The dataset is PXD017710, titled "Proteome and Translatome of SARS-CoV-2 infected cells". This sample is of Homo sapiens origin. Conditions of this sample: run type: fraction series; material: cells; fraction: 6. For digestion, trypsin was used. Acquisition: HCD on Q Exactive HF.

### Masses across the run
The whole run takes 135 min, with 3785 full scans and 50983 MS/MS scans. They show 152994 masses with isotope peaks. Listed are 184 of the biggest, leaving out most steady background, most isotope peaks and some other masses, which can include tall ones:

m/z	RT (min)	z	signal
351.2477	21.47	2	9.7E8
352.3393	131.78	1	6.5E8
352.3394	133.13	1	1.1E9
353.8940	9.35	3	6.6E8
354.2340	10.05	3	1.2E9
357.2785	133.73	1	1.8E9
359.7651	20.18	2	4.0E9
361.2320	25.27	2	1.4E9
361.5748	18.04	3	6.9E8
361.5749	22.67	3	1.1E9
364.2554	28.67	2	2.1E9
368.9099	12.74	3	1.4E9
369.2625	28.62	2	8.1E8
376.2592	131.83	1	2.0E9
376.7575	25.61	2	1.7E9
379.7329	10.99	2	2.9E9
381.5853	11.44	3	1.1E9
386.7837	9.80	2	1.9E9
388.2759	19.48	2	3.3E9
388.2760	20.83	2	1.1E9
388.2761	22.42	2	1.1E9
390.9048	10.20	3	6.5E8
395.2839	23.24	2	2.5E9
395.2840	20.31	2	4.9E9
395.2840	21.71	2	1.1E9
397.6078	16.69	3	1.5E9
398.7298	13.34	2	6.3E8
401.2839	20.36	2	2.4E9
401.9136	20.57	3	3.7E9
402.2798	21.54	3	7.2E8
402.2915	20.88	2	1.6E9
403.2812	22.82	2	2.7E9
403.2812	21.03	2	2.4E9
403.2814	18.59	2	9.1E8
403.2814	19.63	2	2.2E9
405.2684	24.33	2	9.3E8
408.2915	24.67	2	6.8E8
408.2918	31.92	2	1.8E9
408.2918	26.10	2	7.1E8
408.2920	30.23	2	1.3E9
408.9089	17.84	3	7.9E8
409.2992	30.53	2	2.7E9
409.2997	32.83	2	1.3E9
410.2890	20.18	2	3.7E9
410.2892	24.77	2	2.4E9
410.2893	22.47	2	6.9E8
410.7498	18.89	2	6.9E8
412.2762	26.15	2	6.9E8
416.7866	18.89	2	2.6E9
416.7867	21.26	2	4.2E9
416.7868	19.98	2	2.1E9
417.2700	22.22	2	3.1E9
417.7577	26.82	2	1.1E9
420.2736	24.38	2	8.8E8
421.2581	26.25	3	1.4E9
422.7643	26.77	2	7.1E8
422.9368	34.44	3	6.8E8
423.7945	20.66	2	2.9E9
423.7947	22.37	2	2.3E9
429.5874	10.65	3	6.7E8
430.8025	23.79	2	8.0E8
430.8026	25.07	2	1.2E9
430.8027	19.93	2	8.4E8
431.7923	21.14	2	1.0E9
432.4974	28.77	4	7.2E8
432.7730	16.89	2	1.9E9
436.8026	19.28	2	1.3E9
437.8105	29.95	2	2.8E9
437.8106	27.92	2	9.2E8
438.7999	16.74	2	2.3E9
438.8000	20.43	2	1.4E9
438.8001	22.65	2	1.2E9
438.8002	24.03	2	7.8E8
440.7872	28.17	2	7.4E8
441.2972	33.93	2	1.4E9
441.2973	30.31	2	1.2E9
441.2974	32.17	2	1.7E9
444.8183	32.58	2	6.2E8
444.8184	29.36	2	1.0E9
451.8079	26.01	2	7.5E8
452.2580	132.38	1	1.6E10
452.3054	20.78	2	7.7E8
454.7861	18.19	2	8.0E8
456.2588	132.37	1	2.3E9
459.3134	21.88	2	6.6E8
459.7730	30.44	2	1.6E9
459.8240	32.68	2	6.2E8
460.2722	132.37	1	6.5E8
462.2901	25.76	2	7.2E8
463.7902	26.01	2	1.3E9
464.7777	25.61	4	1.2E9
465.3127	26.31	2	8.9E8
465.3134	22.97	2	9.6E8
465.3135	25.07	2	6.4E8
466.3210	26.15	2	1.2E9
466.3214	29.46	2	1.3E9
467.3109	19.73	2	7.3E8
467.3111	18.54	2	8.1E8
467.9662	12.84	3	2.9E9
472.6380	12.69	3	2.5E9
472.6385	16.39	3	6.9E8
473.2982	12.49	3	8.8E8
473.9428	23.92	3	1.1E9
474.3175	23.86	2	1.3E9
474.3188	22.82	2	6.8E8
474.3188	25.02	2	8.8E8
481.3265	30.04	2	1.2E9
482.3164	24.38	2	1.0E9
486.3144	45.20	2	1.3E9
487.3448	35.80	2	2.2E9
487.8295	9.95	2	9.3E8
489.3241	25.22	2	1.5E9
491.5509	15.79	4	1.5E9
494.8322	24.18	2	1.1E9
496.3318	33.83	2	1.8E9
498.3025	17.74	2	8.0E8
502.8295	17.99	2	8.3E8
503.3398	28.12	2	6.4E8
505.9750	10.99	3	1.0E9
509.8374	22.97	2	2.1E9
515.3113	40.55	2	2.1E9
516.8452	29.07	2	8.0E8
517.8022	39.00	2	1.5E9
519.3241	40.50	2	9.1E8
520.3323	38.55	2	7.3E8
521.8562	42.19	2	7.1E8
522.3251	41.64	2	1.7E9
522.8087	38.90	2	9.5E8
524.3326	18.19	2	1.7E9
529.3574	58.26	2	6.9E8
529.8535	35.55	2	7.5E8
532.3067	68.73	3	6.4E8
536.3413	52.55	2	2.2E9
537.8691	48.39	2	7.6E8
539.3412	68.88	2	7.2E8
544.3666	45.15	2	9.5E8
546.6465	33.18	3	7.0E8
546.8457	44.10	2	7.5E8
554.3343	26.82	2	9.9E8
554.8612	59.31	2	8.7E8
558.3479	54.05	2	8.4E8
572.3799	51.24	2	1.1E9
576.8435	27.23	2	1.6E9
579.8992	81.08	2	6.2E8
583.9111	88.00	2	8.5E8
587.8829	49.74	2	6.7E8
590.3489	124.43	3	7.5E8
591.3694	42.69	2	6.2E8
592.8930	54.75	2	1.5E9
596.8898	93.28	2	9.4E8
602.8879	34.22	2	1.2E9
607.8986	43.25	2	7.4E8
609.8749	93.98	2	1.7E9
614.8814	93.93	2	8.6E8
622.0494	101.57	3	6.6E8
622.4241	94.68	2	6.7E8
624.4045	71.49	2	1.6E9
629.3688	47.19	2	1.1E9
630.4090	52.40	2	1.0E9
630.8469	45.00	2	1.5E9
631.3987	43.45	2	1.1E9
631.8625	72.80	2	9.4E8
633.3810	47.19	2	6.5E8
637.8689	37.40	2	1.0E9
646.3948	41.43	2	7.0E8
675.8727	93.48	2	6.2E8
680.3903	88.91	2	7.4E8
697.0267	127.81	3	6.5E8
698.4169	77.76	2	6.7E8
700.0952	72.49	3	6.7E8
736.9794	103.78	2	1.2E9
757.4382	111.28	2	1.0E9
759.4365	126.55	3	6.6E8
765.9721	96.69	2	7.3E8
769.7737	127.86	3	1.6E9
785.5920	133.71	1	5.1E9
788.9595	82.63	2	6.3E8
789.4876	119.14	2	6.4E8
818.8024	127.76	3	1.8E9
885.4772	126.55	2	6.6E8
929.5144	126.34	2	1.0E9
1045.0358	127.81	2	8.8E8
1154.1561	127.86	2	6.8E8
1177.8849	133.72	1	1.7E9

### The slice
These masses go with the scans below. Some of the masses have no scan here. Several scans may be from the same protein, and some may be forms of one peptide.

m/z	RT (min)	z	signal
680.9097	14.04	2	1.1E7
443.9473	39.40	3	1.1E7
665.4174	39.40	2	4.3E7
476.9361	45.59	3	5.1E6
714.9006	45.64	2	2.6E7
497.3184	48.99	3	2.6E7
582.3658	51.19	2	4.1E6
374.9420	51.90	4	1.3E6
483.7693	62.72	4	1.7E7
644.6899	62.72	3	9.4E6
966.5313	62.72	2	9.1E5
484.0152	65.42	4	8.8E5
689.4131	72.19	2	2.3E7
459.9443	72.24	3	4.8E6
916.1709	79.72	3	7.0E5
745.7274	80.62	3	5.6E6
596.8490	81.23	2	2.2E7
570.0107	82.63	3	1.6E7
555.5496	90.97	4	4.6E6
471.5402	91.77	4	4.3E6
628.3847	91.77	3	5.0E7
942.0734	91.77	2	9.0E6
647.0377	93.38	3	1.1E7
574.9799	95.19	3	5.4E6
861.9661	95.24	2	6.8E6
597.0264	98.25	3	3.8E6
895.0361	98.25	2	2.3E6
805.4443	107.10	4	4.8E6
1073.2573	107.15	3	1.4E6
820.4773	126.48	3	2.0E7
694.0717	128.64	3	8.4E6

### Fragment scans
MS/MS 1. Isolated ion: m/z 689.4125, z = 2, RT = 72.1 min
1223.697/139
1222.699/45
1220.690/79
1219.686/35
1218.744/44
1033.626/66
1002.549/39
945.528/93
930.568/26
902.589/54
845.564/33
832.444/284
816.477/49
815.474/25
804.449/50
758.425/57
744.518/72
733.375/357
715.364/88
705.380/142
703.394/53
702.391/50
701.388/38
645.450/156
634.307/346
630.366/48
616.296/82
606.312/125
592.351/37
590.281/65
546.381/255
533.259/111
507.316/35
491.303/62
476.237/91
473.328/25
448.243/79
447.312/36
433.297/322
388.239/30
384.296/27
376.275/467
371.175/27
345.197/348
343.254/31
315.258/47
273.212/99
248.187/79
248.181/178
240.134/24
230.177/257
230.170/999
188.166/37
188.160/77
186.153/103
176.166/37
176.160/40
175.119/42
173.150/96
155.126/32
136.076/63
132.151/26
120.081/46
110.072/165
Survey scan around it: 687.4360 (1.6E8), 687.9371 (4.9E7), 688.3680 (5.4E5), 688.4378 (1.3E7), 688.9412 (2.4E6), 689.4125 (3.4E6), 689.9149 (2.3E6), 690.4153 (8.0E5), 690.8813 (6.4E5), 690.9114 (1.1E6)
Annotation:
376.275	y(1) +K[TMT6plex]
433.297	y(2) +G
546.381	y(3) +L
645.450	y(4) +V
744.518	y(5) +V
845.564	y(6) +T
902.589	y(7) +G
1033.626	y(8) +M
345.197	b(1) +[TMT6plex]-D
476.237	b(2) +M
533.259	b(3) +G
634.307	b(4) +T
733.375	b(5) +V
832.444	b(6) +V
945.528	b(7) +L
1002.549	b(8) +G
616.296	b(4)-18
715.364	b(5)-18
448.243	a(2)
606.312	a(4)
705.380	a(5)
804.449	a(6)
230.170	intact tag
Proposed peptide: [TMT6plex]-DMGTVVLGK[TMT6plex], probability 99%
From: Eukaryotic peptide chain release factor GTP-binding subunit ERF3A (GSPT1, P15170) (or a close relative)

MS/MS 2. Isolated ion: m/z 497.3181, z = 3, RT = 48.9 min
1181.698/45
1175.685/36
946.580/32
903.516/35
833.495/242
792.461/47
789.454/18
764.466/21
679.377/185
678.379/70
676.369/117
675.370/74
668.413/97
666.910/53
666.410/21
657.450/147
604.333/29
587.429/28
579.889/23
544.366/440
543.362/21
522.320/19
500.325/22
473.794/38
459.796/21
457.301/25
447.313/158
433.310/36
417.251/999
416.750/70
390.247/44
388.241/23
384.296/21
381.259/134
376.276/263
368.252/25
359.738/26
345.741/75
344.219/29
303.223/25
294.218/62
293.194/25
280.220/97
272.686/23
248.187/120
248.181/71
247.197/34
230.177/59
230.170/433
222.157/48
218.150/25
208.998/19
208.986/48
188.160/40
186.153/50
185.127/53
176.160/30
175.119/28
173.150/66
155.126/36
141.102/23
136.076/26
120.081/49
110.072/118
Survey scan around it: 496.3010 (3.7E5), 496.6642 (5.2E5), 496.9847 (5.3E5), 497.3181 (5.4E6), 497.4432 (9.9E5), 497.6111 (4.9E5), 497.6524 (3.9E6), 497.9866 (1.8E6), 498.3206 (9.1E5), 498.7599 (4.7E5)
Annotation:
376.276	y(1) +K[TMT6plex]
447.313	y(2) +A
544.366	y(3) +P
272.686	y(3)^2
657.450	y(4) +I
903.516	y(6) +MD
587.429	b(1) +[TMT6plex]-K[TMT6plex]
294.218	b(1)^2
359.738	b(2)^2 +M
833.495	b(3) +D
417.251	b(3)^2
946.580	b(4) +I
473.794	b(4)^2
522.320	b(5)^2 +P
230.170	intact tag
Proposed peptide: [TMT6plex]-K[TMT6plex]MDIPAK[TMT6plex], probability 99%
From: RNA-binding protein RO60 (RO60, P10155)

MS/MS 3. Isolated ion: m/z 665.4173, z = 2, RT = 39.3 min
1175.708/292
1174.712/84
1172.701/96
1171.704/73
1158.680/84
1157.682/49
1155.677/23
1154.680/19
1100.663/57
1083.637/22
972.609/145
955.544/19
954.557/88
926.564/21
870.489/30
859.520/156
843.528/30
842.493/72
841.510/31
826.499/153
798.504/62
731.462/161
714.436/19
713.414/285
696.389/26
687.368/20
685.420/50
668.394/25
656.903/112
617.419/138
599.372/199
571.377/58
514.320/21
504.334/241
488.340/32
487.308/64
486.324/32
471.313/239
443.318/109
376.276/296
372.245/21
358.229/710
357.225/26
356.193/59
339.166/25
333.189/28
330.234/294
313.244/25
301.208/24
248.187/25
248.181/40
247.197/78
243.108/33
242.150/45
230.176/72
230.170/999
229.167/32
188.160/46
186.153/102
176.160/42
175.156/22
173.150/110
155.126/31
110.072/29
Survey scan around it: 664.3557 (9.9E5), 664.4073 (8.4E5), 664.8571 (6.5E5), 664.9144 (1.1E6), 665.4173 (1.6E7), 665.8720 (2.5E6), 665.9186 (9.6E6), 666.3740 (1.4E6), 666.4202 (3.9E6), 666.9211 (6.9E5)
Annotation:
376.276	y(1) +K[TMT6plex]
504.334	y(2) +Q
617.419	y(3) +L
731.462	y(4) +N
859.520	y(5) +Q
972.609	y(6) +I
358.229	b(1) +[TMT6plex]-Q
471.313	b(2) +I
599.372	b(3) +Q
713.414	b(4) +N
826.499	b(5) +L
954.557	b(6) +Q
486.324	y(2)-18
487.308	y(2)-17
714.436	y(4)-17
842.493	y(5)-17
696.389	b(4)-17
330.234	a(1)
443.318	a(2)
571.377	a(3)
685.420	a(4)
798.504	a(5)
926.564	a(6)
656.903	prec-17^2
242.150	int(IQ)
243.108	int(QN)
356.193	int(IQN)
230.170	intact tag
Proposed peptide: [TMT6plex]-QIQNLQK[TMT6plex], probability 99%
From: cAMP-dependent protein kinase type I-alpha regulatory subunit (PRKAR1A, P10644)

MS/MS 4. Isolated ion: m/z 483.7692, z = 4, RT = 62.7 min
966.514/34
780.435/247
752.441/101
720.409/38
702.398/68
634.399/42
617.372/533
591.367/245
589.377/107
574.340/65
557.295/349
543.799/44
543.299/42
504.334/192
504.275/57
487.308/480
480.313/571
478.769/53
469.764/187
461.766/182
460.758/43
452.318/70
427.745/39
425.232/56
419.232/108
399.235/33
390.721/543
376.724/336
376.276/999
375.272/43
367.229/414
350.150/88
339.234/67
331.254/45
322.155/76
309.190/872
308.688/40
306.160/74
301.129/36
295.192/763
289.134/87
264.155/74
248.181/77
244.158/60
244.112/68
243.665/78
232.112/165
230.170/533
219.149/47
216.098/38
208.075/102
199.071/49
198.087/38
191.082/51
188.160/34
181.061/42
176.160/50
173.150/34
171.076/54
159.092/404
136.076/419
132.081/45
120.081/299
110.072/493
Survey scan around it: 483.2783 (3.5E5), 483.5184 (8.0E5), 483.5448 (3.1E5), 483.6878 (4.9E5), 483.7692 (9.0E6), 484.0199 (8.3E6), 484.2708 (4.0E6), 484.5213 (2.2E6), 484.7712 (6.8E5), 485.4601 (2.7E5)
Annotation:
376.276	y(1) +K[TMT6plex]
504.334	y(2) +Q
591.367	y(3) +S
720.409	y(4) +E
367.229	b(1) +[TMT6plex]-H
480.313	b(2) +L
617.372	b(3) +H
309.190	b(3)^2
780.435	b(4) +Y
390.721	b(4)^2
966.514	b(5) +W
557.295	b(6)^2 +F
487.308	y(2)-17
244.158	y(2)-17^2
574.340	y(3)-17
702.398	y(4)-18
339.234	a(1)
452.318	a(2)
589.377	a(3)
752.441	a(4)
198.087	int(SQ-18)
216.098	int(SQ)
301.129	int(HY)
322.155	int(YW-28)
350.150	int(YW)
110.072	imm(H)
120.081	imm(F)
136.076	imm(Y)
159.092	imm(W)
230.170	intact tag
Proposed peptide: [TMT6plex]-HLHYWFVESQK[TMT6plex], probability 99%
From: Lysosomal protective protein (CTSA, P10619)

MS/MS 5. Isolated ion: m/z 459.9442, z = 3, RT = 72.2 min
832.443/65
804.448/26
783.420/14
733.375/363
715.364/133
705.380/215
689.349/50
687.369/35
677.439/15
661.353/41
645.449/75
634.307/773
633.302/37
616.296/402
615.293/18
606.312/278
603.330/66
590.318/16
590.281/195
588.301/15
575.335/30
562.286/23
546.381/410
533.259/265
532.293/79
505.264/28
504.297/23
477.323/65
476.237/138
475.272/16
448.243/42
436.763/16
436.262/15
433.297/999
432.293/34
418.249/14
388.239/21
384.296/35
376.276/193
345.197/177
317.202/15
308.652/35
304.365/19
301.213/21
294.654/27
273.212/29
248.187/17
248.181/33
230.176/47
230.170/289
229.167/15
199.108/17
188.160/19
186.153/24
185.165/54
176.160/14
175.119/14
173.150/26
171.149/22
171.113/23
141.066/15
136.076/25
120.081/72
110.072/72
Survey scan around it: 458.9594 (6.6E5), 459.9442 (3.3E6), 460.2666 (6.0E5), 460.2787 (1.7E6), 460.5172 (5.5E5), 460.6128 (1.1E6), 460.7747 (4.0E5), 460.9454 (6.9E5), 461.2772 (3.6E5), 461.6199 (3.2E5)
Same neutral mass as scan 1, in a different charge state and at about the same time. Shared peaks include scan 1's b(3), b(4), b(5), b(6), y(1), y(2), y(3) and y(4).
Annotation:
376.276	y(1) +K[TMT6plex]
433.297	y(2) +G
546.381	y(3) +L
645.449	y(4) +V
345.197	b(1) +[TMT6plex]-D
476.237	b(2) +M
533.259	b(3) +G
634.307	b(4) +T
733.375	b(5) +V
832.443	b(6) +V
616.296	b(4)-18
715.364	b(5)-18
317.202	a(1)
448.243	a(2)
505.264	a(3)
606.312	a(4)
705.380	a(5)
804.448	a(6)
171.113	int(LG)
230.170	intact tag
Proposed peptide: [TMT6plex]-DMGTVVLGK[TMT6plex], probability 99%
From: Eukaryotic peptide chain release factor GTP-binding subunit ERF3A (GSPT1, P15170) (or a close relative)
Probably co-isolated: [TMT6plex]-STGGAPTFNVTVTK[TMT6plex], charge 4, m/z 460.27; its peaks: b(2) 418.249, b(3) 475.272, y(2) 477.323, b(4) 532.293, b(5) 603.330, y(4) 677.439

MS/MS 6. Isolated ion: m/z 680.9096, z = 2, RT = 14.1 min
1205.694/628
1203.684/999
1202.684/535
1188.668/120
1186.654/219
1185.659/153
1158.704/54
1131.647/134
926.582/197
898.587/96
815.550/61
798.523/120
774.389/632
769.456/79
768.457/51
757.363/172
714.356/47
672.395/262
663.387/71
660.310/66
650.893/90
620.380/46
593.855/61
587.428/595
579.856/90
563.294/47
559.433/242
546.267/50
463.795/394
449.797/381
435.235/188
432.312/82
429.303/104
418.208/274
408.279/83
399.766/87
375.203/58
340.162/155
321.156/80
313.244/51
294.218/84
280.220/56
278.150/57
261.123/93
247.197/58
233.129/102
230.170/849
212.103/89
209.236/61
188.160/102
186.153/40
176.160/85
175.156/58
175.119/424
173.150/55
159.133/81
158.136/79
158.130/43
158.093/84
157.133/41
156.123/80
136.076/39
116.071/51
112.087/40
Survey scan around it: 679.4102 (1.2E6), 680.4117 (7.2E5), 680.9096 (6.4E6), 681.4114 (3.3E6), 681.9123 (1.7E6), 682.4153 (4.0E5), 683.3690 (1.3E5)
Annotation:
175.119	y(1) +R
435.235	y(3) +PY
563.294	y(4) +Q
774.389	y(6) +PN
587.428	b(1) +[TMT6plex]-K[TMT6plex]
798.523	b(3) +PN
926.582	b(4) +Q
463.795	b(4)^2
593.855	b(6)^2 +PY
158.093	y(1)-17
321.156	y(2)-17
418.208	y(3)-17
546.267	y(4)-17
660.310	y(5)-17
757.363	y(6)-17
559.433	a(1)
898.587	a(4)
672.395	prec-17^2
340.162	int(PNQ)
112.087	imm(R-17)
136.076	imm(Y)
230.170	intact tag
Proposed peptide: [TMT6plex]-K[TMT6plex]PNQPYR, probability 95%
From: Long-chain-fatty-acid--CoA ligase 5 (ACSL5, Q9ULC5)

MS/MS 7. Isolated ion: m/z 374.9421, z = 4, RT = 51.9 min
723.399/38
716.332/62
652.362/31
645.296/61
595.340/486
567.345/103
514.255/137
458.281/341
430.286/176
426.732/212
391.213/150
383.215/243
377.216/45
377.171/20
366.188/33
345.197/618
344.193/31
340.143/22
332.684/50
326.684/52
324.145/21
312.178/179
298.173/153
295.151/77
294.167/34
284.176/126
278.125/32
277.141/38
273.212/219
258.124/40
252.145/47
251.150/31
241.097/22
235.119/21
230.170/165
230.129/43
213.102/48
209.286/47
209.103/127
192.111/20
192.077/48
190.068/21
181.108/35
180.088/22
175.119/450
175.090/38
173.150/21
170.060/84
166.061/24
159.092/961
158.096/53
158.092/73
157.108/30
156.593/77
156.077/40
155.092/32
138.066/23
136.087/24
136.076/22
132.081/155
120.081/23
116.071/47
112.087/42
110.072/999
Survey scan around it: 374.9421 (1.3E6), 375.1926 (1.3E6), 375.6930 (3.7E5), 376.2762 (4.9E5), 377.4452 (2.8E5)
Annotation:
175.119	y(1) +R
312.178	y(2) +H
156.593	y(2)^2
383.215	y(3) +A
192.111	y(3)^2
514.255	y(4) +M
645.296	y(5) +M
716.332	y(6) +A
345.197	b(1) +[TMT6plex]-D
458.281	b(2) +L
595.340	b(3) +H
298.173	b(3)^2
391.213	b(4)^2 +W
426.732	b(5)^2 +A
157.108	y(1)-18
158.092	y(1)-17
294.167	y(2)-18
295.151	y(2)-17
366.188	y(3)-17
430.286	a(2)
567.345	a(3)
181.108	int(AH-28)
209.103	int(AH)
230.129	int(WA-28)
251.150	int(LH)
258.124	int(WA)
324.145	int(HW)
340.143	int(MAH)
110.072	imm(H)
112.087	imm(R-17)
159.092	imm(W)
230.170	intact tag
Proposed peptide: [TMT6plex]-DLHWAMMAHR, probability 99%
From: Disco-interacting protein 2 homolog B (DIP2B, Q9P265)

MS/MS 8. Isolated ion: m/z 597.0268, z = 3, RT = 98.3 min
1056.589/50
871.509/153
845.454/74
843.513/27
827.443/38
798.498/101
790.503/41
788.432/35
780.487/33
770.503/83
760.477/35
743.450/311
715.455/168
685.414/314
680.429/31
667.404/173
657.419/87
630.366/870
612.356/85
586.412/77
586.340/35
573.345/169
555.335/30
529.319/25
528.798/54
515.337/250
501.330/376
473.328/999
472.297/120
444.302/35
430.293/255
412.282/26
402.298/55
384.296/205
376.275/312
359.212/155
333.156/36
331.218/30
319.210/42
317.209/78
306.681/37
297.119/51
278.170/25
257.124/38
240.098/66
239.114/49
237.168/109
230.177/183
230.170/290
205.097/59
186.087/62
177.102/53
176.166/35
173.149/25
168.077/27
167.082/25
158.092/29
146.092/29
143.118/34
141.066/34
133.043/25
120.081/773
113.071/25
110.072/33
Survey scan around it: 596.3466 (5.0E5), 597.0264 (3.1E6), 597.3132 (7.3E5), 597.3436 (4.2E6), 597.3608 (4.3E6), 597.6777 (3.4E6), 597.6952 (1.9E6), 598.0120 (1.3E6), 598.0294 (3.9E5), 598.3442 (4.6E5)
Annotation:
376.275	y(1) +K[TMT6plex]
473.328	y(2) +P
237.168	y(2)^2
586.412	y(3) +L
790.503	y(5) +GF
359.212	b(1) +[TMT6plex]-E
472.297	b(2) +L
573.345	b(3) +T
630.366	b(4) +G
743.450	b(5) +I
871.509	b(6) +Q
1056.589	b(8) +QG
555.335	b(3)-18
612.356	b(4)-18
331.218	a(1)
444.302	a(2)
715.455	a(5)
843.513	a(6)
158.092	int(QG-28)
177.102	int(GF-28)
186.087	int(QG)
205.097	int(GF)
257.124	int(QQ)
333.156	int(QGF)
120.081	imm(F)
230.170	intact tag
Proposed peptide: [TMT6plex]-ELTGIQQGFLPK[TMT6plex], probability 99%
From: BAG family molecular chaperone regulator 1 (BAG1, Q99933)

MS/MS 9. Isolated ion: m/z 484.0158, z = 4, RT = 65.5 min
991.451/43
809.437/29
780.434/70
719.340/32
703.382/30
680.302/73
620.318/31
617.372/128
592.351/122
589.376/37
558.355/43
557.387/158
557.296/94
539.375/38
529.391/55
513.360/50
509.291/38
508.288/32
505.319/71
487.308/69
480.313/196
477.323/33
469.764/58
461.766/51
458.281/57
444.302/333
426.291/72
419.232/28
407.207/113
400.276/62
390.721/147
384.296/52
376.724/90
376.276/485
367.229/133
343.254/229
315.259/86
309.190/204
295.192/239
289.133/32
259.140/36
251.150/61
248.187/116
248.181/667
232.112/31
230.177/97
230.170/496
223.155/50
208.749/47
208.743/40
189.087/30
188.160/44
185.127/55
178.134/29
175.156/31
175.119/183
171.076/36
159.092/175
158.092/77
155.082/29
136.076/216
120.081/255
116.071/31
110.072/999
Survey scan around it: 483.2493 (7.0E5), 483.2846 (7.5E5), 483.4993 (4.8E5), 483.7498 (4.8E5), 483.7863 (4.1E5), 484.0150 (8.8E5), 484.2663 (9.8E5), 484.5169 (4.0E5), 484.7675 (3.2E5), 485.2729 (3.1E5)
Against scan 4, this peptide measures about 0.99 Da heavier. Shared peaks include scan 4's b(1), b(2), b(3), b(3)^2, b(4), b(4)^2, b(6)^2 and y(1). Moved by the same mass: that scan's y(2) to 505.319, y(3) to 592.351.
Annotation:
376.276	y(1) +K[TMT6plex]
505.319	y(2) +Q[Deamidated]
592.351	y(3) +S
367.229	b(1) +[TMT6plex]-H
480.313	b(2) +L
617.372	b(3) +H
309.190	b(3)^2
780.434	b(4) +Y
390.721	b(4)^2
557.296	b(6)^2 +WF
487.308	y(2)-18
703.382	y(4)-18
589.376	a(3)
223.155	int(LH-28)
251.150	int(LH)
110.072	imm(H)
120.081	imm(F)
136.076	imm(Y)
159.092	imm(W)
230.170	intact tag
Proposed peptide: [TMT6plex]-HLHYWFVESQ[Deamidated]K[TMT6plex], probability 99%
From: Lysosomal protective protein (CTSA, P10619)

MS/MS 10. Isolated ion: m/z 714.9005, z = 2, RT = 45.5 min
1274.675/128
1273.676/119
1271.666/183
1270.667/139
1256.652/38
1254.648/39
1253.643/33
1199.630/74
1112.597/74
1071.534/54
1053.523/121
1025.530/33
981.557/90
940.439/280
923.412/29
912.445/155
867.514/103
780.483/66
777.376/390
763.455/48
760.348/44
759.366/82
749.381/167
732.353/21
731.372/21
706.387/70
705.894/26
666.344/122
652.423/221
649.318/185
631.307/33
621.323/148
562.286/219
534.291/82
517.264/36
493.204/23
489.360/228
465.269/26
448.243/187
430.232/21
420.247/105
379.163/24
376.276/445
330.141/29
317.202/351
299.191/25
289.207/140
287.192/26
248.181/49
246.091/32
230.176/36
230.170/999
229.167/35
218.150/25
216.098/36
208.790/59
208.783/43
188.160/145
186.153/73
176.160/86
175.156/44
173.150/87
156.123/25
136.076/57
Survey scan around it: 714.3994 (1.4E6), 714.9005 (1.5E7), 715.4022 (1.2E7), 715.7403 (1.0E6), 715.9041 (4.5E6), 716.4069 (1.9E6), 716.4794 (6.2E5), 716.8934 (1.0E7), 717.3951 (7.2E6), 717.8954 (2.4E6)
Annotation:
376.276	y(1) +K[TMT6plex]
489.360	y(2) +L
652.423	y(3) +Y
780.483	y(4) +Q
867.514	y(5) +S
981.557	y(6) +N
1112.597	y(7) +M
317.202	b(1) +[TMT6plex]-S
448.243	b(2) +M
562.286	b(3) +N
649.318	b(4) +S
777.376	b(5) +Q
940.439	b(6) +Y
1053.523	b(7) +L
763.455	y(4)-17
430.232	b(2)-18
631.307	b(4)-18
759.366	b(5)-18
760.348	b(5)-17
923.412	b(6)-17
289.207	a(1)
420.247	a(2)
534.291	a(3)
621.323	a(4)
749.381	a(5)
912.445	a(6)
1025.530	a(7)
705.894	prec-18^2
706.387	prec-17^2
216.098	int(SQ)
246.091	int(MN)
330.141	int(NSQ)
379.163	int(SQY)
493.204	int(NSQY)
136.076	imm(Y)
230.170	intact tag
Proposed peptide: [TMT6plex]-SMNSQYLK[TMT6plex], probability 99%
From: Lysosomal protective protein (CTSA, P10619)

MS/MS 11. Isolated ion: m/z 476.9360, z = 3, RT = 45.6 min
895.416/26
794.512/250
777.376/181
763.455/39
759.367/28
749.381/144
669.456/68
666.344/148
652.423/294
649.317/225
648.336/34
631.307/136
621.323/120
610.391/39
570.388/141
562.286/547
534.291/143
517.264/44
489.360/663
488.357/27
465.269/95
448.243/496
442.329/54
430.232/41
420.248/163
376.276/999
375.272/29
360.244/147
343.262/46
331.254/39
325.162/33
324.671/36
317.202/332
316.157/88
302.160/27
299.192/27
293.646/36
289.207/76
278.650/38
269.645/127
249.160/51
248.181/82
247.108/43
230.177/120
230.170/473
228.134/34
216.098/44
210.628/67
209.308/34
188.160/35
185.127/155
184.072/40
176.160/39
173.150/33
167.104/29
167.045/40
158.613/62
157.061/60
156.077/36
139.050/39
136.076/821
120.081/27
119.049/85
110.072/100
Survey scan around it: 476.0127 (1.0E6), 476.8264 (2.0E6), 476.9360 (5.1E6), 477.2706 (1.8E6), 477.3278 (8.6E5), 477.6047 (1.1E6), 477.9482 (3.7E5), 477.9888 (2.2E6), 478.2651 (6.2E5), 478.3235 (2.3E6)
The same neutral mass as scan 10, in a different charge state and at about the same time. Recurring here: that scan's b(1), b(2), b(3), b(4), b(5), y(1), y(2) and y(3).
Annotation:
376.276	y(1) +K[TMT6plex]
489.360	y(2) +L
652.423	y(3) +Y
317.202	b(1) +[TMT6plex]-S
448.243	b(2) +M
562.286	b(3) +N
649.317	b(4) +S
777.376	b(5) +Q
763.455	y(4)-17
430.232	b(2)-18
631.307	b(4)-18
759.367	b(5)-18
289.207	a(1)
420.248	a(2)
534.291	a(3)
621.323	a(4)
749.381	a(5)
216.098	int(SQ)
136.076	imm(Y)
230.170	intact tag
Proposed peptide: [TMT6plex]-SMNSQYLK[TMT6plex], probability 99%
From: Lysosomal protective protein (CTSA, P10619)

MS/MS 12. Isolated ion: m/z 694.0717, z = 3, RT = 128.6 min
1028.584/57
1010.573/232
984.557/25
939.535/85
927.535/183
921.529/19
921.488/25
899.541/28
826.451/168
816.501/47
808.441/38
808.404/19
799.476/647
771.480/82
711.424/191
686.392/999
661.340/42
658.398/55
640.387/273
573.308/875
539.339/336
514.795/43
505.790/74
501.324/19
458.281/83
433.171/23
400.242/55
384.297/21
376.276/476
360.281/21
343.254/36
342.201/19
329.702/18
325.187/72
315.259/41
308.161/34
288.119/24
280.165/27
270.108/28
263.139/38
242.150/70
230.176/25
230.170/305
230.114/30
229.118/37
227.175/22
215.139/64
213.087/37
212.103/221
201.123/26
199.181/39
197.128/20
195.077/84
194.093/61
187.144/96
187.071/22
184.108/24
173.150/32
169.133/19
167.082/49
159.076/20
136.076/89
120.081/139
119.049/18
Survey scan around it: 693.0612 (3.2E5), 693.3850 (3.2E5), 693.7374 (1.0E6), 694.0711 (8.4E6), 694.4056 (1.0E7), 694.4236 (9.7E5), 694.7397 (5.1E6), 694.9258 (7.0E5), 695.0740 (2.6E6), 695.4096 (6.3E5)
Annotation:
376.276	y(1) +K[TMT6plex]
539.339	y(2) +Y
640.387	y(3) +T
711.424	y(4) +A
826.451	y(5) +D
939.535	y(6) +L
343.254	b(1) +[TMT6plex]-I
458.281	b(2) +D
573.308	b(3) +D
686.392	b(4) +I
799.476	b(5) +L
927.535	b(6) +Q
1028.584	b(7) +T
808.441	y(5)-18
921.529	y(6)-18
1010.573	b(7)-18
315.259	a(1)
658.398	a(4)
771.480	a(5)
899.541	a(6)
159.076	int(DA-28)
187.071	int(DA)
187.144	int(TL-28)
197.128	int(TL-18)
199.181	int(IL-28)
201.123	int(DI-28)
212.103	int(QT-18)
215.139	int(TL)
227.175	int(IL)
229.118	int(DI)
230.114	int(QT)
242.150	int(LQ)
270.108	int(DAT-18)
288.119	int(DAT)
342.201	int(DIL)
136.076	imm(Y)
230.170	intact tag
Proposed peptide: [TMT6plex]-IDDILQTLLDATYK[TMT6plex], probability 99%
From: Lanosterol 14-alpha demethylase (CYP51A1, Q16850)

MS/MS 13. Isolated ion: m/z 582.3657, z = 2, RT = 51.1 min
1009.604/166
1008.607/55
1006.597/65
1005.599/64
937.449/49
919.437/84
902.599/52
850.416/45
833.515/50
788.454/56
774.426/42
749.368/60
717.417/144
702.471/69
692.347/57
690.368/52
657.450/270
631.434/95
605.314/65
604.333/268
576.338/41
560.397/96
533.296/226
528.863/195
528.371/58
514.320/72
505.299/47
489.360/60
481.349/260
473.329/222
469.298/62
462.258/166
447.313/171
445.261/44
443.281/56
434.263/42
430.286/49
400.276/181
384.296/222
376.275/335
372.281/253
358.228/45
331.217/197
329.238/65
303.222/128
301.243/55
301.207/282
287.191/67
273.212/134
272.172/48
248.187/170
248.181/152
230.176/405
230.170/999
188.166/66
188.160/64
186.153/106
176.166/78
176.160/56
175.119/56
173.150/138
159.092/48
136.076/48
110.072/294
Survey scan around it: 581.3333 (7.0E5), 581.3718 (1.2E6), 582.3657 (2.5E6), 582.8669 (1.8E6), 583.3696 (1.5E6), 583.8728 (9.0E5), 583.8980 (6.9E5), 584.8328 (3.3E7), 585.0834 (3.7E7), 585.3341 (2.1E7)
Annotation:
376.275	y(1) +K[TMT6plex]
447.313	y(2) +A
560.397	y(3) +L
631.434	y(4) +A
702.471	y(5) +A
833.515	y(6) +M
331.217	b(1) +[TMT6plex]-T
462.258	b(2) +M
533.296	b(3) +A
604.333	b(4) +A
717.417	b(5) +L
788.454	b(6) +A
430.286	y(2)-17
303.222	a(1)
434.263	a(2)
505.299	a(3)
576.338	a(4)
230.170	intact tag
Proposed peptide: [TMT6plex]-TMAALAK[TMT6plex], probability 99%
From: cAMP-dependent protein kinase type I-alpha regulatory subunit (PRKAR1A, P10644)

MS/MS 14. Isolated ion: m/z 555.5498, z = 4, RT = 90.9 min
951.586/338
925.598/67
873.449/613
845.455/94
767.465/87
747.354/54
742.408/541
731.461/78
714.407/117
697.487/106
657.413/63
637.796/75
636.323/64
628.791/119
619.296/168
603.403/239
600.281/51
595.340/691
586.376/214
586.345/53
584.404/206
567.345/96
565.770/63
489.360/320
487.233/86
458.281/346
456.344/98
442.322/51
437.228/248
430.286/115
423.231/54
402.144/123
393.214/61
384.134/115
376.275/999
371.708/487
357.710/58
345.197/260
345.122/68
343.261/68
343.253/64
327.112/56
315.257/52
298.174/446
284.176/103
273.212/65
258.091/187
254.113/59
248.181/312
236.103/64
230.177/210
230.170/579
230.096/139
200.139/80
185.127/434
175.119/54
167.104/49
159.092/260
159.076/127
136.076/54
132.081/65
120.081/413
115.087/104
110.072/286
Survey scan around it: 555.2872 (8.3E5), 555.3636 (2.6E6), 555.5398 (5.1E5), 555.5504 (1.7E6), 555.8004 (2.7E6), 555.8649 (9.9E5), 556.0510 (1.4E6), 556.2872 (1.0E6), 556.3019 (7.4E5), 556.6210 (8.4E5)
Annotation:
376.275	y(1) +K[TMT6plex]
489.360	y(2) +L
603.403	y(3) +N
731.461	y(5) +GA
345.197	b(1) +[TMT6plex]-D
458.281	b(2) +I
595.340	b(3) +H
298.174	b(3)^2
742.408	b(4) +F
371.708	b(4)^2
873.449	b(5) +M
437.228	b(5)^2
565.770	b(7)^2 +PC[Carbamidomethyl]
637.796	b(9)^2 +SG
586.376	y(3)-17
657.413	y(4)-17
600.281	b(8)-18^2
628.791	b(9)-18^2
430.286	a(2)
567.345	a(3)
845.455	a(5)
159.076	int(TG)
230.096	int(PC[Carbamidomethyl]-28)
258.091	int(PC[Carbamidomethyl])
327.112	int(PC[Carbamidomethyl]S-18)
345.122	int(PC[Carbamidomethyl]S)
402.144	int(PC[Carbamidomethyl]SG)
110.072	imm(H)
120.081	imm(F)
230.170	intact tag
Proposed peptide: [TMT6plex]-DIHFMPC[Carbamidomethyl]SGLTGANLK[TMT6plex], probability 60%; [TMT6plex]-DIHFMPC[Carbamidomethyl]SGLTGANIK[TMT6plex], probability 40%
From: Eukaryotic peptide chain release factor GTP-binding subunit ERF3A (GSPT1, P15170) (or a close relative)

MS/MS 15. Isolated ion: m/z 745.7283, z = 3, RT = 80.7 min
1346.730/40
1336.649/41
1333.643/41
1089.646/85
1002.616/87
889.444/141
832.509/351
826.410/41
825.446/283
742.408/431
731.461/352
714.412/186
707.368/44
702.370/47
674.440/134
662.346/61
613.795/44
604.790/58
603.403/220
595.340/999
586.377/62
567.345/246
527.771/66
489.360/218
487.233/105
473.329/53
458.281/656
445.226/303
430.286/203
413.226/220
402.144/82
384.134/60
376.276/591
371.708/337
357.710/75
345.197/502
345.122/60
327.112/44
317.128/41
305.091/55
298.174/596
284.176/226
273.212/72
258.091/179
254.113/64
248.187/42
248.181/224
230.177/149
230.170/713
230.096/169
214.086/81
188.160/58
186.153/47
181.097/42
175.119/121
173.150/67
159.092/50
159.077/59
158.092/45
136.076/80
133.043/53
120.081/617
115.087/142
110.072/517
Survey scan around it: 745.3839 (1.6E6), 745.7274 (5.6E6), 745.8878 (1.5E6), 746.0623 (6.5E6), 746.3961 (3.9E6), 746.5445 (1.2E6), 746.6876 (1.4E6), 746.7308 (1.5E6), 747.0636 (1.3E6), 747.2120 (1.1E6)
Annotation:
376.276	y(1) +K[TMT6plex]
489.360	y(2) +L
603.403	y(3) +N
674.440	y(4) +A
731.461	y(5) +G
832.509	y(6) +T
1002.616	y(8) +GL
1089.646	y(9) +S
1346.730	y(11) +PC[Carbamidomethyl]
345.197	b(1) +[TMT6plex]-D
458.281	b(2) +I
595.340	b(3) +H
298.174	b(3)^2
742.408	b(4) +F
371.708	b(4)^2
889.444	b(5) +M[Oxidation]
445.226	b(5)^2
586.377	y(3)-17
825.446	b(5)-64
430.286	a(2)
567.345	a(3)
714.412	a(4)
159.077	int(TG)
230.096	int(PC[Carbamidomethyl]-28)
258.091	int(PC[Carbamidomethyl])
305.091	int(C[Carbamidomethyl]SG)
327.112	int(PC[Carbamidomethyl]S-18)
345.122	int(PC[Carbamidomethyl]S)
402.144	int(PC[Carbamidomethyl]SG)
110.072	imm(H)
120.081	imm(F)
133.043	imm(C(cam))
230.170	intact tag
Proposed peptide: [TMT6plex]-DIHFM[Oxidation]PC[Carbamidomethyl]SGLTGANLK[TMT6plex], probability 60%; [TMT6plex]-DIHFM[Oxidation]PC[Carbamidomethyl]SGLTGANIK[TMT6plex], probability 40%
From: Eukaryotic peptide chain release factor GTP-binding subunit ERF3A (GSPT1, P15170) (or a close relative)

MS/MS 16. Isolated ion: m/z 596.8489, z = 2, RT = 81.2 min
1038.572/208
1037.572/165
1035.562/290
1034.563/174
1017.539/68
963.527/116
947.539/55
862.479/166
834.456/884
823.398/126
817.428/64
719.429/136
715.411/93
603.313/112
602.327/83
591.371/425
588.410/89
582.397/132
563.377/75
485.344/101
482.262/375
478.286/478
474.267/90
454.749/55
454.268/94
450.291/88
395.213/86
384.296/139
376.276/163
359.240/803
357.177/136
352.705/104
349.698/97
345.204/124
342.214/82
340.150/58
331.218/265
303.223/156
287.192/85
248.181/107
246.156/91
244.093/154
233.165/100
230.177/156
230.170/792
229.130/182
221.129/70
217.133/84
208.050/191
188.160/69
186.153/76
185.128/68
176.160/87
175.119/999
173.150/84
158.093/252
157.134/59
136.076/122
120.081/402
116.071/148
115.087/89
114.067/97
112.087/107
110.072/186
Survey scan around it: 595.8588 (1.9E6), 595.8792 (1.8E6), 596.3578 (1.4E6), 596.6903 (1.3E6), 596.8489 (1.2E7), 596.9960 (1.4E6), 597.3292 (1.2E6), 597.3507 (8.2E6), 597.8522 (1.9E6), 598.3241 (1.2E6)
Annotation:
175.119	y(1) +R
246.156	y(2) +A
359.240	y(3) +L
474.267	y(4) +D
602.327	y(5) +Q
715.411	y(6) +L
862.479	y(7) +F
331.218	b(1) +[TMT6plex]-T
478.286	b(2) +F
591.371	b(3) +L
719.429	b(4) +Q
834.456	b(5) +D
947.539	b(6) +L
158.093	y(1)-17
229.130	y(2)-17
342.214	y(3)-17
349.698	y(6)-17^2
817.428	b(5)-17
303.223	a(1)
450.291	a(2)
563.377	a(3)
157.134	int(LA-28)
185.128	int(LA)
244.093	int(QD)
357.177	int(LQD)
112.087	imm(R-17)
120.081	imm(F)
230.170	intact tag
Proposed peptide: [TMT6plex]-TFLQDLAR, probability 99%
From: Etoposide-induced protein 2.4 homolog (EI24, O14681)

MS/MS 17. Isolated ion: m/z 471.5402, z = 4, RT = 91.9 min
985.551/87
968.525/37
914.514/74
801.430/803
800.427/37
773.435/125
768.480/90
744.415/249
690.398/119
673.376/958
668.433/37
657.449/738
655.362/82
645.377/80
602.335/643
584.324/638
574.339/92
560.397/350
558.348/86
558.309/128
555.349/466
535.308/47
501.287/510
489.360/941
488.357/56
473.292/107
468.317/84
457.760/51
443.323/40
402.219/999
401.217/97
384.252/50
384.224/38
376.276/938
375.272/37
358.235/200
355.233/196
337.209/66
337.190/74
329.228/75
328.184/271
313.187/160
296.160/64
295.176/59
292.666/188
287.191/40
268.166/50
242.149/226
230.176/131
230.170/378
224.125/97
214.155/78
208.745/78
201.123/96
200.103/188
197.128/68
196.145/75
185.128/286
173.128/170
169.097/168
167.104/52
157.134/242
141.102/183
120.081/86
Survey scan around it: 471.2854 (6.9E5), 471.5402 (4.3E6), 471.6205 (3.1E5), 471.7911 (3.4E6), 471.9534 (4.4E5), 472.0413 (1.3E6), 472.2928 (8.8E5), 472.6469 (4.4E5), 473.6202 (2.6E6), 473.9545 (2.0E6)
Annotation:
376.276	y(1) +K[TMT6plex]
489.360	y(2) +L
560.397	y(3) +A
657.449	y(4) +P
329.228	y(4)^2
287.191	b(1) +[TMT6plex]-G
402.219	b(2) +D
501.287	b(3) +V
602.335	b(4) +T
673.376	b(5) +A
801.430	b(6) +Q
914.514	b(7) +I
985.551	b(8) +A
768.480	y(5)-17
584.324	b(4)-18
655.362	b(5)-18
968.525	b(8)-17
473.292	a(3)
574.339	a(4)
645.377	a(5)
773.435	a(6)
141.102	int(PA-28)
157.134	int(IA-28)
169.097	int(PA)
173.128	int(VT-28)
185.128	int(IA)
200.103	int(AQ)
201.123	int(VT)
214.155	int(QI-28)
242.149	int(QI)
313.187	int(AQI)
384.224	int(AQIA)
230.170	intact tag
Proposed peptide: [TMT6plex]-GDVTAQIALQPALK[TMT6plex], probability 99%
From: Superoxide dismutase [Mn], mitochondrial (SOD2, P04179)

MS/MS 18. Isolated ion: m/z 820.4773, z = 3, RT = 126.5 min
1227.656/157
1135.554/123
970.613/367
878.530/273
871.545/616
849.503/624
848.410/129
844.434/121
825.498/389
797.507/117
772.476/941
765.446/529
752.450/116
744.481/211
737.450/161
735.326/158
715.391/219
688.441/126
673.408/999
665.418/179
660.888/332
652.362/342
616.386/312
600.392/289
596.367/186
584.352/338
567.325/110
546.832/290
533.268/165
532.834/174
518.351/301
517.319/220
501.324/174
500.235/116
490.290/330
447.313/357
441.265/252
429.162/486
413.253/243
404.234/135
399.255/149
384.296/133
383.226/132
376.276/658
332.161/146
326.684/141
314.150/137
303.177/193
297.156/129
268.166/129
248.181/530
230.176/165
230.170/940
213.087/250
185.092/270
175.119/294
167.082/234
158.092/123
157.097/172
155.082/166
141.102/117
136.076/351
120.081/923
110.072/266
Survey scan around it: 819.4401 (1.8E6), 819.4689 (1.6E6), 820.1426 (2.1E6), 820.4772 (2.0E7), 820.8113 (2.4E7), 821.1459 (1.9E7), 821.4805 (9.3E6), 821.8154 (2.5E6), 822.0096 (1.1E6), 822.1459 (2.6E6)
Annotation:
376.276	y(1) +K[TMT6plex]
447.313	y(2) +A
518.351	y(3) +A
665.418	y(4) +F
752.450	y(5) +S
849.503	y(6) +P
404.234	b(2) +[TMT6plex]-SS
517.319	b(3) +L
616.386	b(4) +V
673.408	b(5) +G
772.476	b(6) +V
871.545	b(7) +V
970.613	b(8) +V
501.324	y(3)-17
744.481	a(6)
314.150	int(PSF-18)
332.161	int(PSF)
429.162	int(PDTD)
120.081	imm(F)
230.170	intact tag
Proposed peptide: [TMT6plex]-SSLVGVVVPDTDVLPSFAAK[TMT6plex], probability 99%
From: Long-chain-fatty-acid--CoA ligase 5 (ACSL5, Q9ULC5)

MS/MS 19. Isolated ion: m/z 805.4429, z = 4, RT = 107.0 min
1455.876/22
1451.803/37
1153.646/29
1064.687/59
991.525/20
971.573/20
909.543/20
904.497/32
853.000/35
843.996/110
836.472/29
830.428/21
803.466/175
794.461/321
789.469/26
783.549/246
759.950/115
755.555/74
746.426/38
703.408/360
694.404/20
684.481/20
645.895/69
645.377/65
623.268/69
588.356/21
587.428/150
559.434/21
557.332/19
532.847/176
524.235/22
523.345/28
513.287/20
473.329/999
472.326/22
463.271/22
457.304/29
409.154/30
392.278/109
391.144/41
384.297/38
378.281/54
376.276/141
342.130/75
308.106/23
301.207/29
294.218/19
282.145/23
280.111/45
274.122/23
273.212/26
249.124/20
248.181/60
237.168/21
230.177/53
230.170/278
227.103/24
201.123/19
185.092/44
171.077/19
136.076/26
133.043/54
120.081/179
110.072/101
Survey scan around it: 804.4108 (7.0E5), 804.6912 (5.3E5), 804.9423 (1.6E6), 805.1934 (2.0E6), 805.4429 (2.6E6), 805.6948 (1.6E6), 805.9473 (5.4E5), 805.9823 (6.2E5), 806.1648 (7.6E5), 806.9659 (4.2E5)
Annotation:
376.276	y(1) +K[TMT6plex]
473.329	y(2) +P
237.168	y(2)^2
588.356	y(3) +D
645.377	y(4) +G
746.426	y(5) +T
904.497	y(7) +GT
991.525	y(8) +S
587.428	b(1) +[TMT6plex]-K[TMT6plex]
294.218	b(1)^2
684.481	b(2) +P
783.549	b(3) +V
392.278	b(3)^2
1064.687	b(6) +PPS
532.847	b(6)^2
645.895	b(8)^2 +PE
703.408	b(9)^2 +D
759.950	b(10)^2 +L
803.466	b(11)^2 +S
853.000	b(12)^2 +V
909.543	b(13)^2 +I
694.404	b(9)-18^2
794.461	b(11)-18^2
843.996	b(12)-18^2
559.434	a(1)
755.555	a(3)
185.092	int(PS)
201.123	int(LS)
227.103	int(PE)
249.124	int(FT)
274.122	int(IC[Carbamidomethyl])
280.111	int(C[Carbamidomethyl]F-28)
282.145	int(PPS)
308.106	int(C[Carbamidomethyl]F)
342.130	int(PED)
391.144	int(C[Carbamidomethyl]FT-18)
409.154	int(C[Carbamidomethyl]FT)
623.268	int(PPSPED)
120.081	imm(F)
133.043	imm(C(cam))
230.170	intact tag
Proposed peptide: [TMT6plex]-K[TMT6plex]PVPPSPEDLSVIC[Carbamidomethyl]FTSGTTGDPK[TMT6plex] via the M+2 peak, probability 99%
From: Long-chain-fatty-acid--CoA ligase 5 (ACSL5, Q9ULC5)

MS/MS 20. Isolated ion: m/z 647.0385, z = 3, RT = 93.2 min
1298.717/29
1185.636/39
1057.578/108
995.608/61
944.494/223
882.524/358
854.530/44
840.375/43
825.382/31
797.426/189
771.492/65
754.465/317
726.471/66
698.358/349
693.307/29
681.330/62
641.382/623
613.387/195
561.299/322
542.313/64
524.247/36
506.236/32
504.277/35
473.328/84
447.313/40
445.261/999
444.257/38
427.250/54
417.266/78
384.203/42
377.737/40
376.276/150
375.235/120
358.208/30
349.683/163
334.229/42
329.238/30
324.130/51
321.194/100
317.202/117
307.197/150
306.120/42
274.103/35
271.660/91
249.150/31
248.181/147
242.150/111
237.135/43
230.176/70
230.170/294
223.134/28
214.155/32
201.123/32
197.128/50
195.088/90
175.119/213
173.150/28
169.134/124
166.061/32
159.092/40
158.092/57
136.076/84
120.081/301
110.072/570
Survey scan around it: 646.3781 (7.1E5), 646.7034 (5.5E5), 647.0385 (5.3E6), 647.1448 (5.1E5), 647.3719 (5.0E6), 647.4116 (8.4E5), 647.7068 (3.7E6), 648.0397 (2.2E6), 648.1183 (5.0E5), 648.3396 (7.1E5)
Annotation:
175.119	y(1) +R
375.235	y(3) +SL
504.277	y(4) +E
561.299	y(5) +G
698.358	y(6) +H
349.683	y(6)^2
797.426	y(7) +V
944.494	y(8) +F
1057.578	y(9) +I
1185.636	y(10) +Q
1298.717	y(11) +L
317.202	b(1) +[TMT6plex]-S
445.261	b(2) +Q
542.313	b(3) +P
641.382	b(4) +V
754.465	b(5) +L
882.524	b(6) +Q
995.608	b(7) +I
158.092	y(1)-17
358.208	y(3)-17
681.330	y(6)-17
427.250	b(2)-18
417.266	a(2)
613.387	a(4)
726.471	a(5)
854.530	a(6)
169.134	int(PV-28)
195.088	int(HG)
197.128	int(PV)
201.123	int(SL)
214.155	int(LQ-28)
237.135	int(VH)
242.150	int(LQ)
274.103	int(GES)
306.120	int(HGE-18)
324.130	int(HGE)
384.203	int(FVH)
110.072	imm(H)
120.081	imm(F)
230.170	intact tag
Proposed peptide: [TMT6plex]-SQPVLQIFVHGESLR, probability 99%
From: Long-chain-fatty-acid--CoA ligase 5 (ACSL5, Q9ULC5)

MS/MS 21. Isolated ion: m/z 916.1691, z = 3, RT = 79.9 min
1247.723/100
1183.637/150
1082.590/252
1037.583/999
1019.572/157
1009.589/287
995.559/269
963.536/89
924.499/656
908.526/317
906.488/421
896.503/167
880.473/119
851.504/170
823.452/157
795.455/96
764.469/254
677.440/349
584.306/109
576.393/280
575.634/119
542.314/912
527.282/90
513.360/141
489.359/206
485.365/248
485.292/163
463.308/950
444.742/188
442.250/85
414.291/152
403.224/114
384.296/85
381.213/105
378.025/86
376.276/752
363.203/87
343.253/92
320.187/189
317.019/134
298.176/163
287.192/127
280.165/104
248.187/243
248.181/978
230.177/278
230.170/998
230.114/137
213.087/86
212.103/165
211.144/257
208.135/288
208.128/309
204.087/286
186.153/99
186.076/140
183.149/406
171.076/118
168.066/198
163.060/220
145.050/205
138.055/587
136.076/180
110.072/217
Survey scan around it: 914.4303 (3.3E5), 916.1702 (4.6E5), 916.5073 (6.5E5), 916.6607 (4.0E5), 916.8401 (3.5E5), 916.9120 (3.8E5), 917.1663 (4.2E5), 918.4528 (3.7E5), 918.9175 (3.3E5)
Annotation:
376.276	y(1) +K[TMT6plex]
463.308	y(2) +S
576.393	y(3) +L
677.440	y(4) +T
764.469	y(5) +S
851.504	y(6) +S
908.526	y(7) +G
995.559	y(8) +S
1082.590	y(9) +S
1183.637	y(10) +T
287.192	b(1) +[TMT6plex]-G
485.292	b(3) +PT
542.314	b(4) +G
823.452	b(7) +PPS
924.499	b(8) +T
1037.583	b(9) +L
1247.723	b(11) +PL
906.488	b(8)-18
1019.572	b(9)-18
795.455	a(7)
896.503	a(8)
1009.589	a(9)
183.149	int(LP-28)
211.144	int(LP)
212.103	int(TQ-18)
230.114	int(TQ)
280.165	int(PLS-18)
298.176	int(PLS)
527.282	int(PLSTQ)
230.170	intact tag
Proposed peptide: [TMT6plex]-GPTGPPSTLPLSTQTSSGSSTLSK[TMT6plex], probability 99%
From: Arf-GAP with SH3 domain, ANK repeat and PH domain-containing protein 1 (ASAP1, Q9ULH1)

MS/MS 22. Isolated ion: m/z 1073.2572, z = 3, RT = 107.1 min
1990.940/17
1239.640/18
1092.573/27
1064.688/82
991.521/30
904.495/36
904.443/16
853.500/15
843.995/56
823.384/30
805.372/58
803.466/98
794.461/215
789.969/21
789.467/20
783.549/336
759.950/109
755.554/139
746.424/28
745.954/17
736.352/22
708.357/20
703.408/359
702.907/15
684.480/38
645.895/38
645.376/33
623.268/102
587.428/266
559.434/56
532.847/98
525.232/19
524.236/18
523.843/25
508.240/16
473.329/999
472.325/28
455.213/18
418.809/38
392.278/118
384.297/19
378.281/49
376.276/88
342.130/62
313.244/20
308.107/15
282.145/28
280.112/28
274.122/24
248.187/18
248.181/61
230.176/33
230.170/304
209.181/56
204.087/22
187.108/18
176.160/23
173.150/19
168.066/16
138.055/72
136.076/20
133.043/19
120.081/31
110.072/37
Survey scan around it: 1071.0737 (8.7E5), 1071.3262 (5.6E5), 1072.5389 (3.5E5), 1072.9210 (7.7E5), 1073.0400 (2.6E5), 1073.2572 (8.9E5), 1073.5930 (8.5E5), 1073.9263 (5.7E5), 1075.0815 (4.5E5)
Annotation:
376.276	y(1) +K[TMT6plex]
473.329	y(2) +P
645.376	y(4) +GD
746.424	y(5) +T
904.495	y(7) +GT
991.521	y(8) +S
1092.573	y(9) +T
1239.640	y(10) +F
587.428	b(1) +[TMT6plex]-K[TMT6plex]
684.480	b(2) +P
783.549	b(3) +V
392.278	b(3)^2
1064.688	b(6) +PPS
532.847	b(6)^2
645.895	b(8)^2 +PE
703.408	b(9)^2 +D
759.950	b(10)^2 +L
803.466	b(11)^2 +S
523.843	b(6)-18^2
794.461	b(11)-18^2
843.995	b(12)-18^2
559.434	a(1)
755.554	a(3)
187.108	int(SV)
274.122	int(IC[Carbamidomethyl])
280.112	int(C[Carbamidomethyl]F-28)
282.145	int(PPS)
308.107	int(C[Carbamidomethyl]F)
342.130	int(PED)
455.213	int(PEDL)
508.240	int(PPSPE)
623.268	int(PPSPED)
120.081	imm(F)
133.043	imm(C(cam))
230.170	intact tag
Proposed peptide: [TMT6plex]-K[TMT6plex]PVPPSPEDLSVIC[Carbamidomethyl]FTSGTTGDPK[TMT6plex] via the M+1 peak, probability 99%
From: Long-chain-fatty-acid--CoA ligase 5 (ACSL5, Q9ULC5)

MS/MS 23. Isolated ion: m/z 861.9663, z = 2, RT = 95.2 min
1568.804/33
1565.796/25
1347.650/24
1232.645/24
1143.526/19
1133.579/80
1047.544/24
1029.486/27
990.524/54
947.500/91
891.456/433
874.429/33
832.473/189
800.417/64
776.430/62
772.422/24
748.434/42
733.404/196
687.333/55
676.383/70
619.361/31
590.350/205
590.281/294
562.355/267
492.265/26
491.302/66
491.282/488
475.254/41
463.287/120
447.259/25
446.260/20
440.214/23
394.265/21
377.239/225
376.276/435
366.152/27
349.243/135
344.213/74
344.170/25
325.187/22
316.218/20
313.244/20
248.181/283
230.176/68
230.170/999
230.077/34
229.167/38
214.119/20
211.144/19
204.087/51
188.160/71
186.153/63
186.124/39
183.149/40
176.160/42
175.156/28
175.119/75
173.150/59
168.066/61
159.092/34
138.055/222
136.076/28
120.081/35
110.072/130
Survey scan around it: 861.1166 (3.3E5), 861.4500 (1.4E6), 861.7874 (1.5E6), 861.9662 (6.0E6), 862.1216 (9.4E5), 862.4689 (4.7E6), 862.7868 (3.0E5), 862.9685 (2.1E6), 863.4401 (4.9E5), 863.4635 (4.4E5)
Annotation:
376.276	y(1) +K[TMT6plex]
491.302	y(2) +D
619.361	y(3) +Q
676.383	y(4) +G
733.404	y(5) +G
832.473	y(6) +V
947.500	y(7) +D
1133.579	y(8) +W
377.239	b(1) +[TMT6plex]-F
491.282	b(2) +N
590.350	b(3) +V
776.430	b(4) +W
891.456	b(5) +D
990.524	b(6) +V
1047.544	b(7) +G
1347.650	b(10) +GQD
874.429	b(5)-17
349.243	a(1)
463.287	a(2)
562.355	a(3)
748.434	a(4)
186.124	int(NV-28)
214.119	int(NV)
120.081	imm(F)
159.092	imm(W)
230.170	intact tag
Proposed peptide: [TMT6plex]-FNVWDVGGQDK[TMT6plex], probability 99%
From: ADP-ribosylation factor 6 (ARF6, P62330)

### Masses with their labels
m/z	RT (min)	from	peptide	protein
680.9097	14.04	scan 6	[TMT6plex]-K[TMT6plex]PNQPYR	ACSL5
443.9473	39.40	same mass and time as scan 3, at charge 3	[TMT6plex]-QIQNLQK[TMT6plex]	PRKAR1A
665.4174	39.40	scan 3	[TMT6plex]-QIQNLQK[TMT6plex]	PRKAR1A
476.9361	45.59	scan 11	[TMT6plex]-SMNSQYLK[TMT6plex]	CTSA
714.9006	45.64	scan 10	[TMT6plex]-SMNSQYLK[TMT6plex]	CTSA
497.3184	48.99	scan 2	[TMT6plex]-K[TMT6plex]MDIPAK[TMT6plex]	RO60
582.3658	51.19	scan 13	[TMT6plex]-TMAALAK[TMT6plex]	PRKAR1A
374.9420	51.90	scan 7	[TMT6plex]-DLHWAMMAHR	DIP2B
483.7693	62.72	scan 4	[TMT6plex]-HLHYWFVESQK[TMT6plex]	CTSA
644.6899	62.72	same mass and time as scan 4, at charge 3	[TMT6plex]-HLHYWFVESQK[TMT6plex]	CTSA
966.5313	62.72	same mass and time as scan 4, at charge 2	[TMT6plex]-HLHYWFVESQK[TMT6plex]	CTSA
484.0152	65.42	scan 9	[TMT6plex]-HLHYWFVESQ[Deamidated]K[TMT6plex]	CTSA
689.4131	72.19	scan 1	[TMT6plex]-DMGTVVLGK[TMT6plex]	GSPT1 (or a close relative)
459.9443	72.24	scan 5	[TMT6plex]-DMGTVVLGK[TMT6plex]	GSPT1 (or a close relative)
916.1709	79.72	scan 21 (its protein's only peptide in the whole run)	[TMT6plex]-GPTGPPSTLPLSTQTSSGSSTLSK[TMT6plex]	ASAP1 (rests on one peptide)
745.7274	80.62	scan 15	[TMT6plex]-DIHFM[Oxidation]PC[Carbamidomethyl]SGLTGANLK[TMT6plex] (I or L uncertain)	GSPT1 (or a close relative)
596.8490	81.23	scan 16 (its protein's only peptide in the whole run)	[TMT6plex]-TFLQDLAR	EI24 (rests on one peptide)
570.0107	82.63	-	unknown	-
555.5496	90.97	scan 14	[TMT6plex]-DIHFMPC[Carbamidomethyl]SGLTGANLK[TMT6plex] (I or L uncertain)	GSPT1 (or a close relative)
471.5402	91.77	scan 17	[TMT6plex]-GDVTAQIALQPALK[TMT6plex]	SOD2
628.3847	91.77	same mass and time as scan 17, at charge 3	[TMT6plex]-GDVTAQIALQPALK[TMT6plex]	SOD2
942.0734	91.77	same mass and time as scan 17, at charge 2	[TMT6plex]-GDVTAQIALQPALK[TMT6plex]	SOD2
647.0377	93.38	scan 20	[TMT6plex]-SQPVLQIFVHGESLR	ACSL5
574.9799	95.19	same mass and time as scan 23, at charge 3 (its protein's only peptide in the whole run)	[TMT6plex]-FNVWDVGGQDK[TMT6plex]	ARF6 (rests on one peptide)
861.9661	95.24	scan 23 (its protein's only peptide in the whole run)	[TMT6plex]-FNVWDVGGQDK[TMT6plex]	ARF6 (rests on one peptide)
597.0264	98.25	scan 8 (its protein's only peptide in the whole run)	[TMT6plex]-ELTGIQQGFLPK[TMT6plex]	BAG1 (rests on one peptide)
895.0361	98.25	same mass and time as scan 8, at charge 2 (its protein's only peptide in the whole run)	[TMT6plex]-ELTGIQQGFLPK[TMT6plex]	BAG1 (rests on one peptide)
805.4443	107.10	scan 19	[TMT6plex]-K[TMT6plex]PVPPSPEDLSVIC[Carbamidomethyl]FTSGTTGDPK[TMT6plex] via the M+2 peak	ACSL5
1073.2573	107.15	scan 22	[TMT6plex]-K[TMT6plex]PVPPSPEDLSVIC[Carbamidomethyl]FTSGTTGDPK[TMT6plex] via the M+1 peak	ACSL5
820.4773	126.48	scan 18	[TMT6plex]-SSLVGVVVPDTDVLPSFAAK[TMT6plex]	ACSL5
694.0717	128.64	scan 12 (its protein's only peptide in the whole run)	[TMT6plex]-IDDILQTLLDATYK[TMT6plex]	CYP51A1 (rests on one peptide)

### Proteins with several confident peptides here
- Scans 1, 5, 14 and 15: 2 peptides of Eukaryotic peptide chain release factor GTP-binding subunit ERF3A (GSPT1, P15170). These scans cover residues 255-270 and 312-320 of its 499 residues. Each could also come from a close relative.
- Scans 3 and 13: 2 peptides of cAMP-dependent protein kinase type I-alpha regulatory subunit (PRKAR1A, P10644). These scans cover residues 64-70 and 124-130 of its 381 residues.
- Scans 4, 9, 10 and 11: 2 peptides of Lysosomal protective protein (CTSA, P10619). These scans cover residues 61-71 and 376-383 of its 480 residues.
- Scans 6, 18, 19, 20 and 22: 4 peptides of Long-chain-fatty-acid--CoA ligase 5 (ACSL5, Q9ULC5). These scans cover residues 98-104, 246-269 and 565-599 of its 683 residues.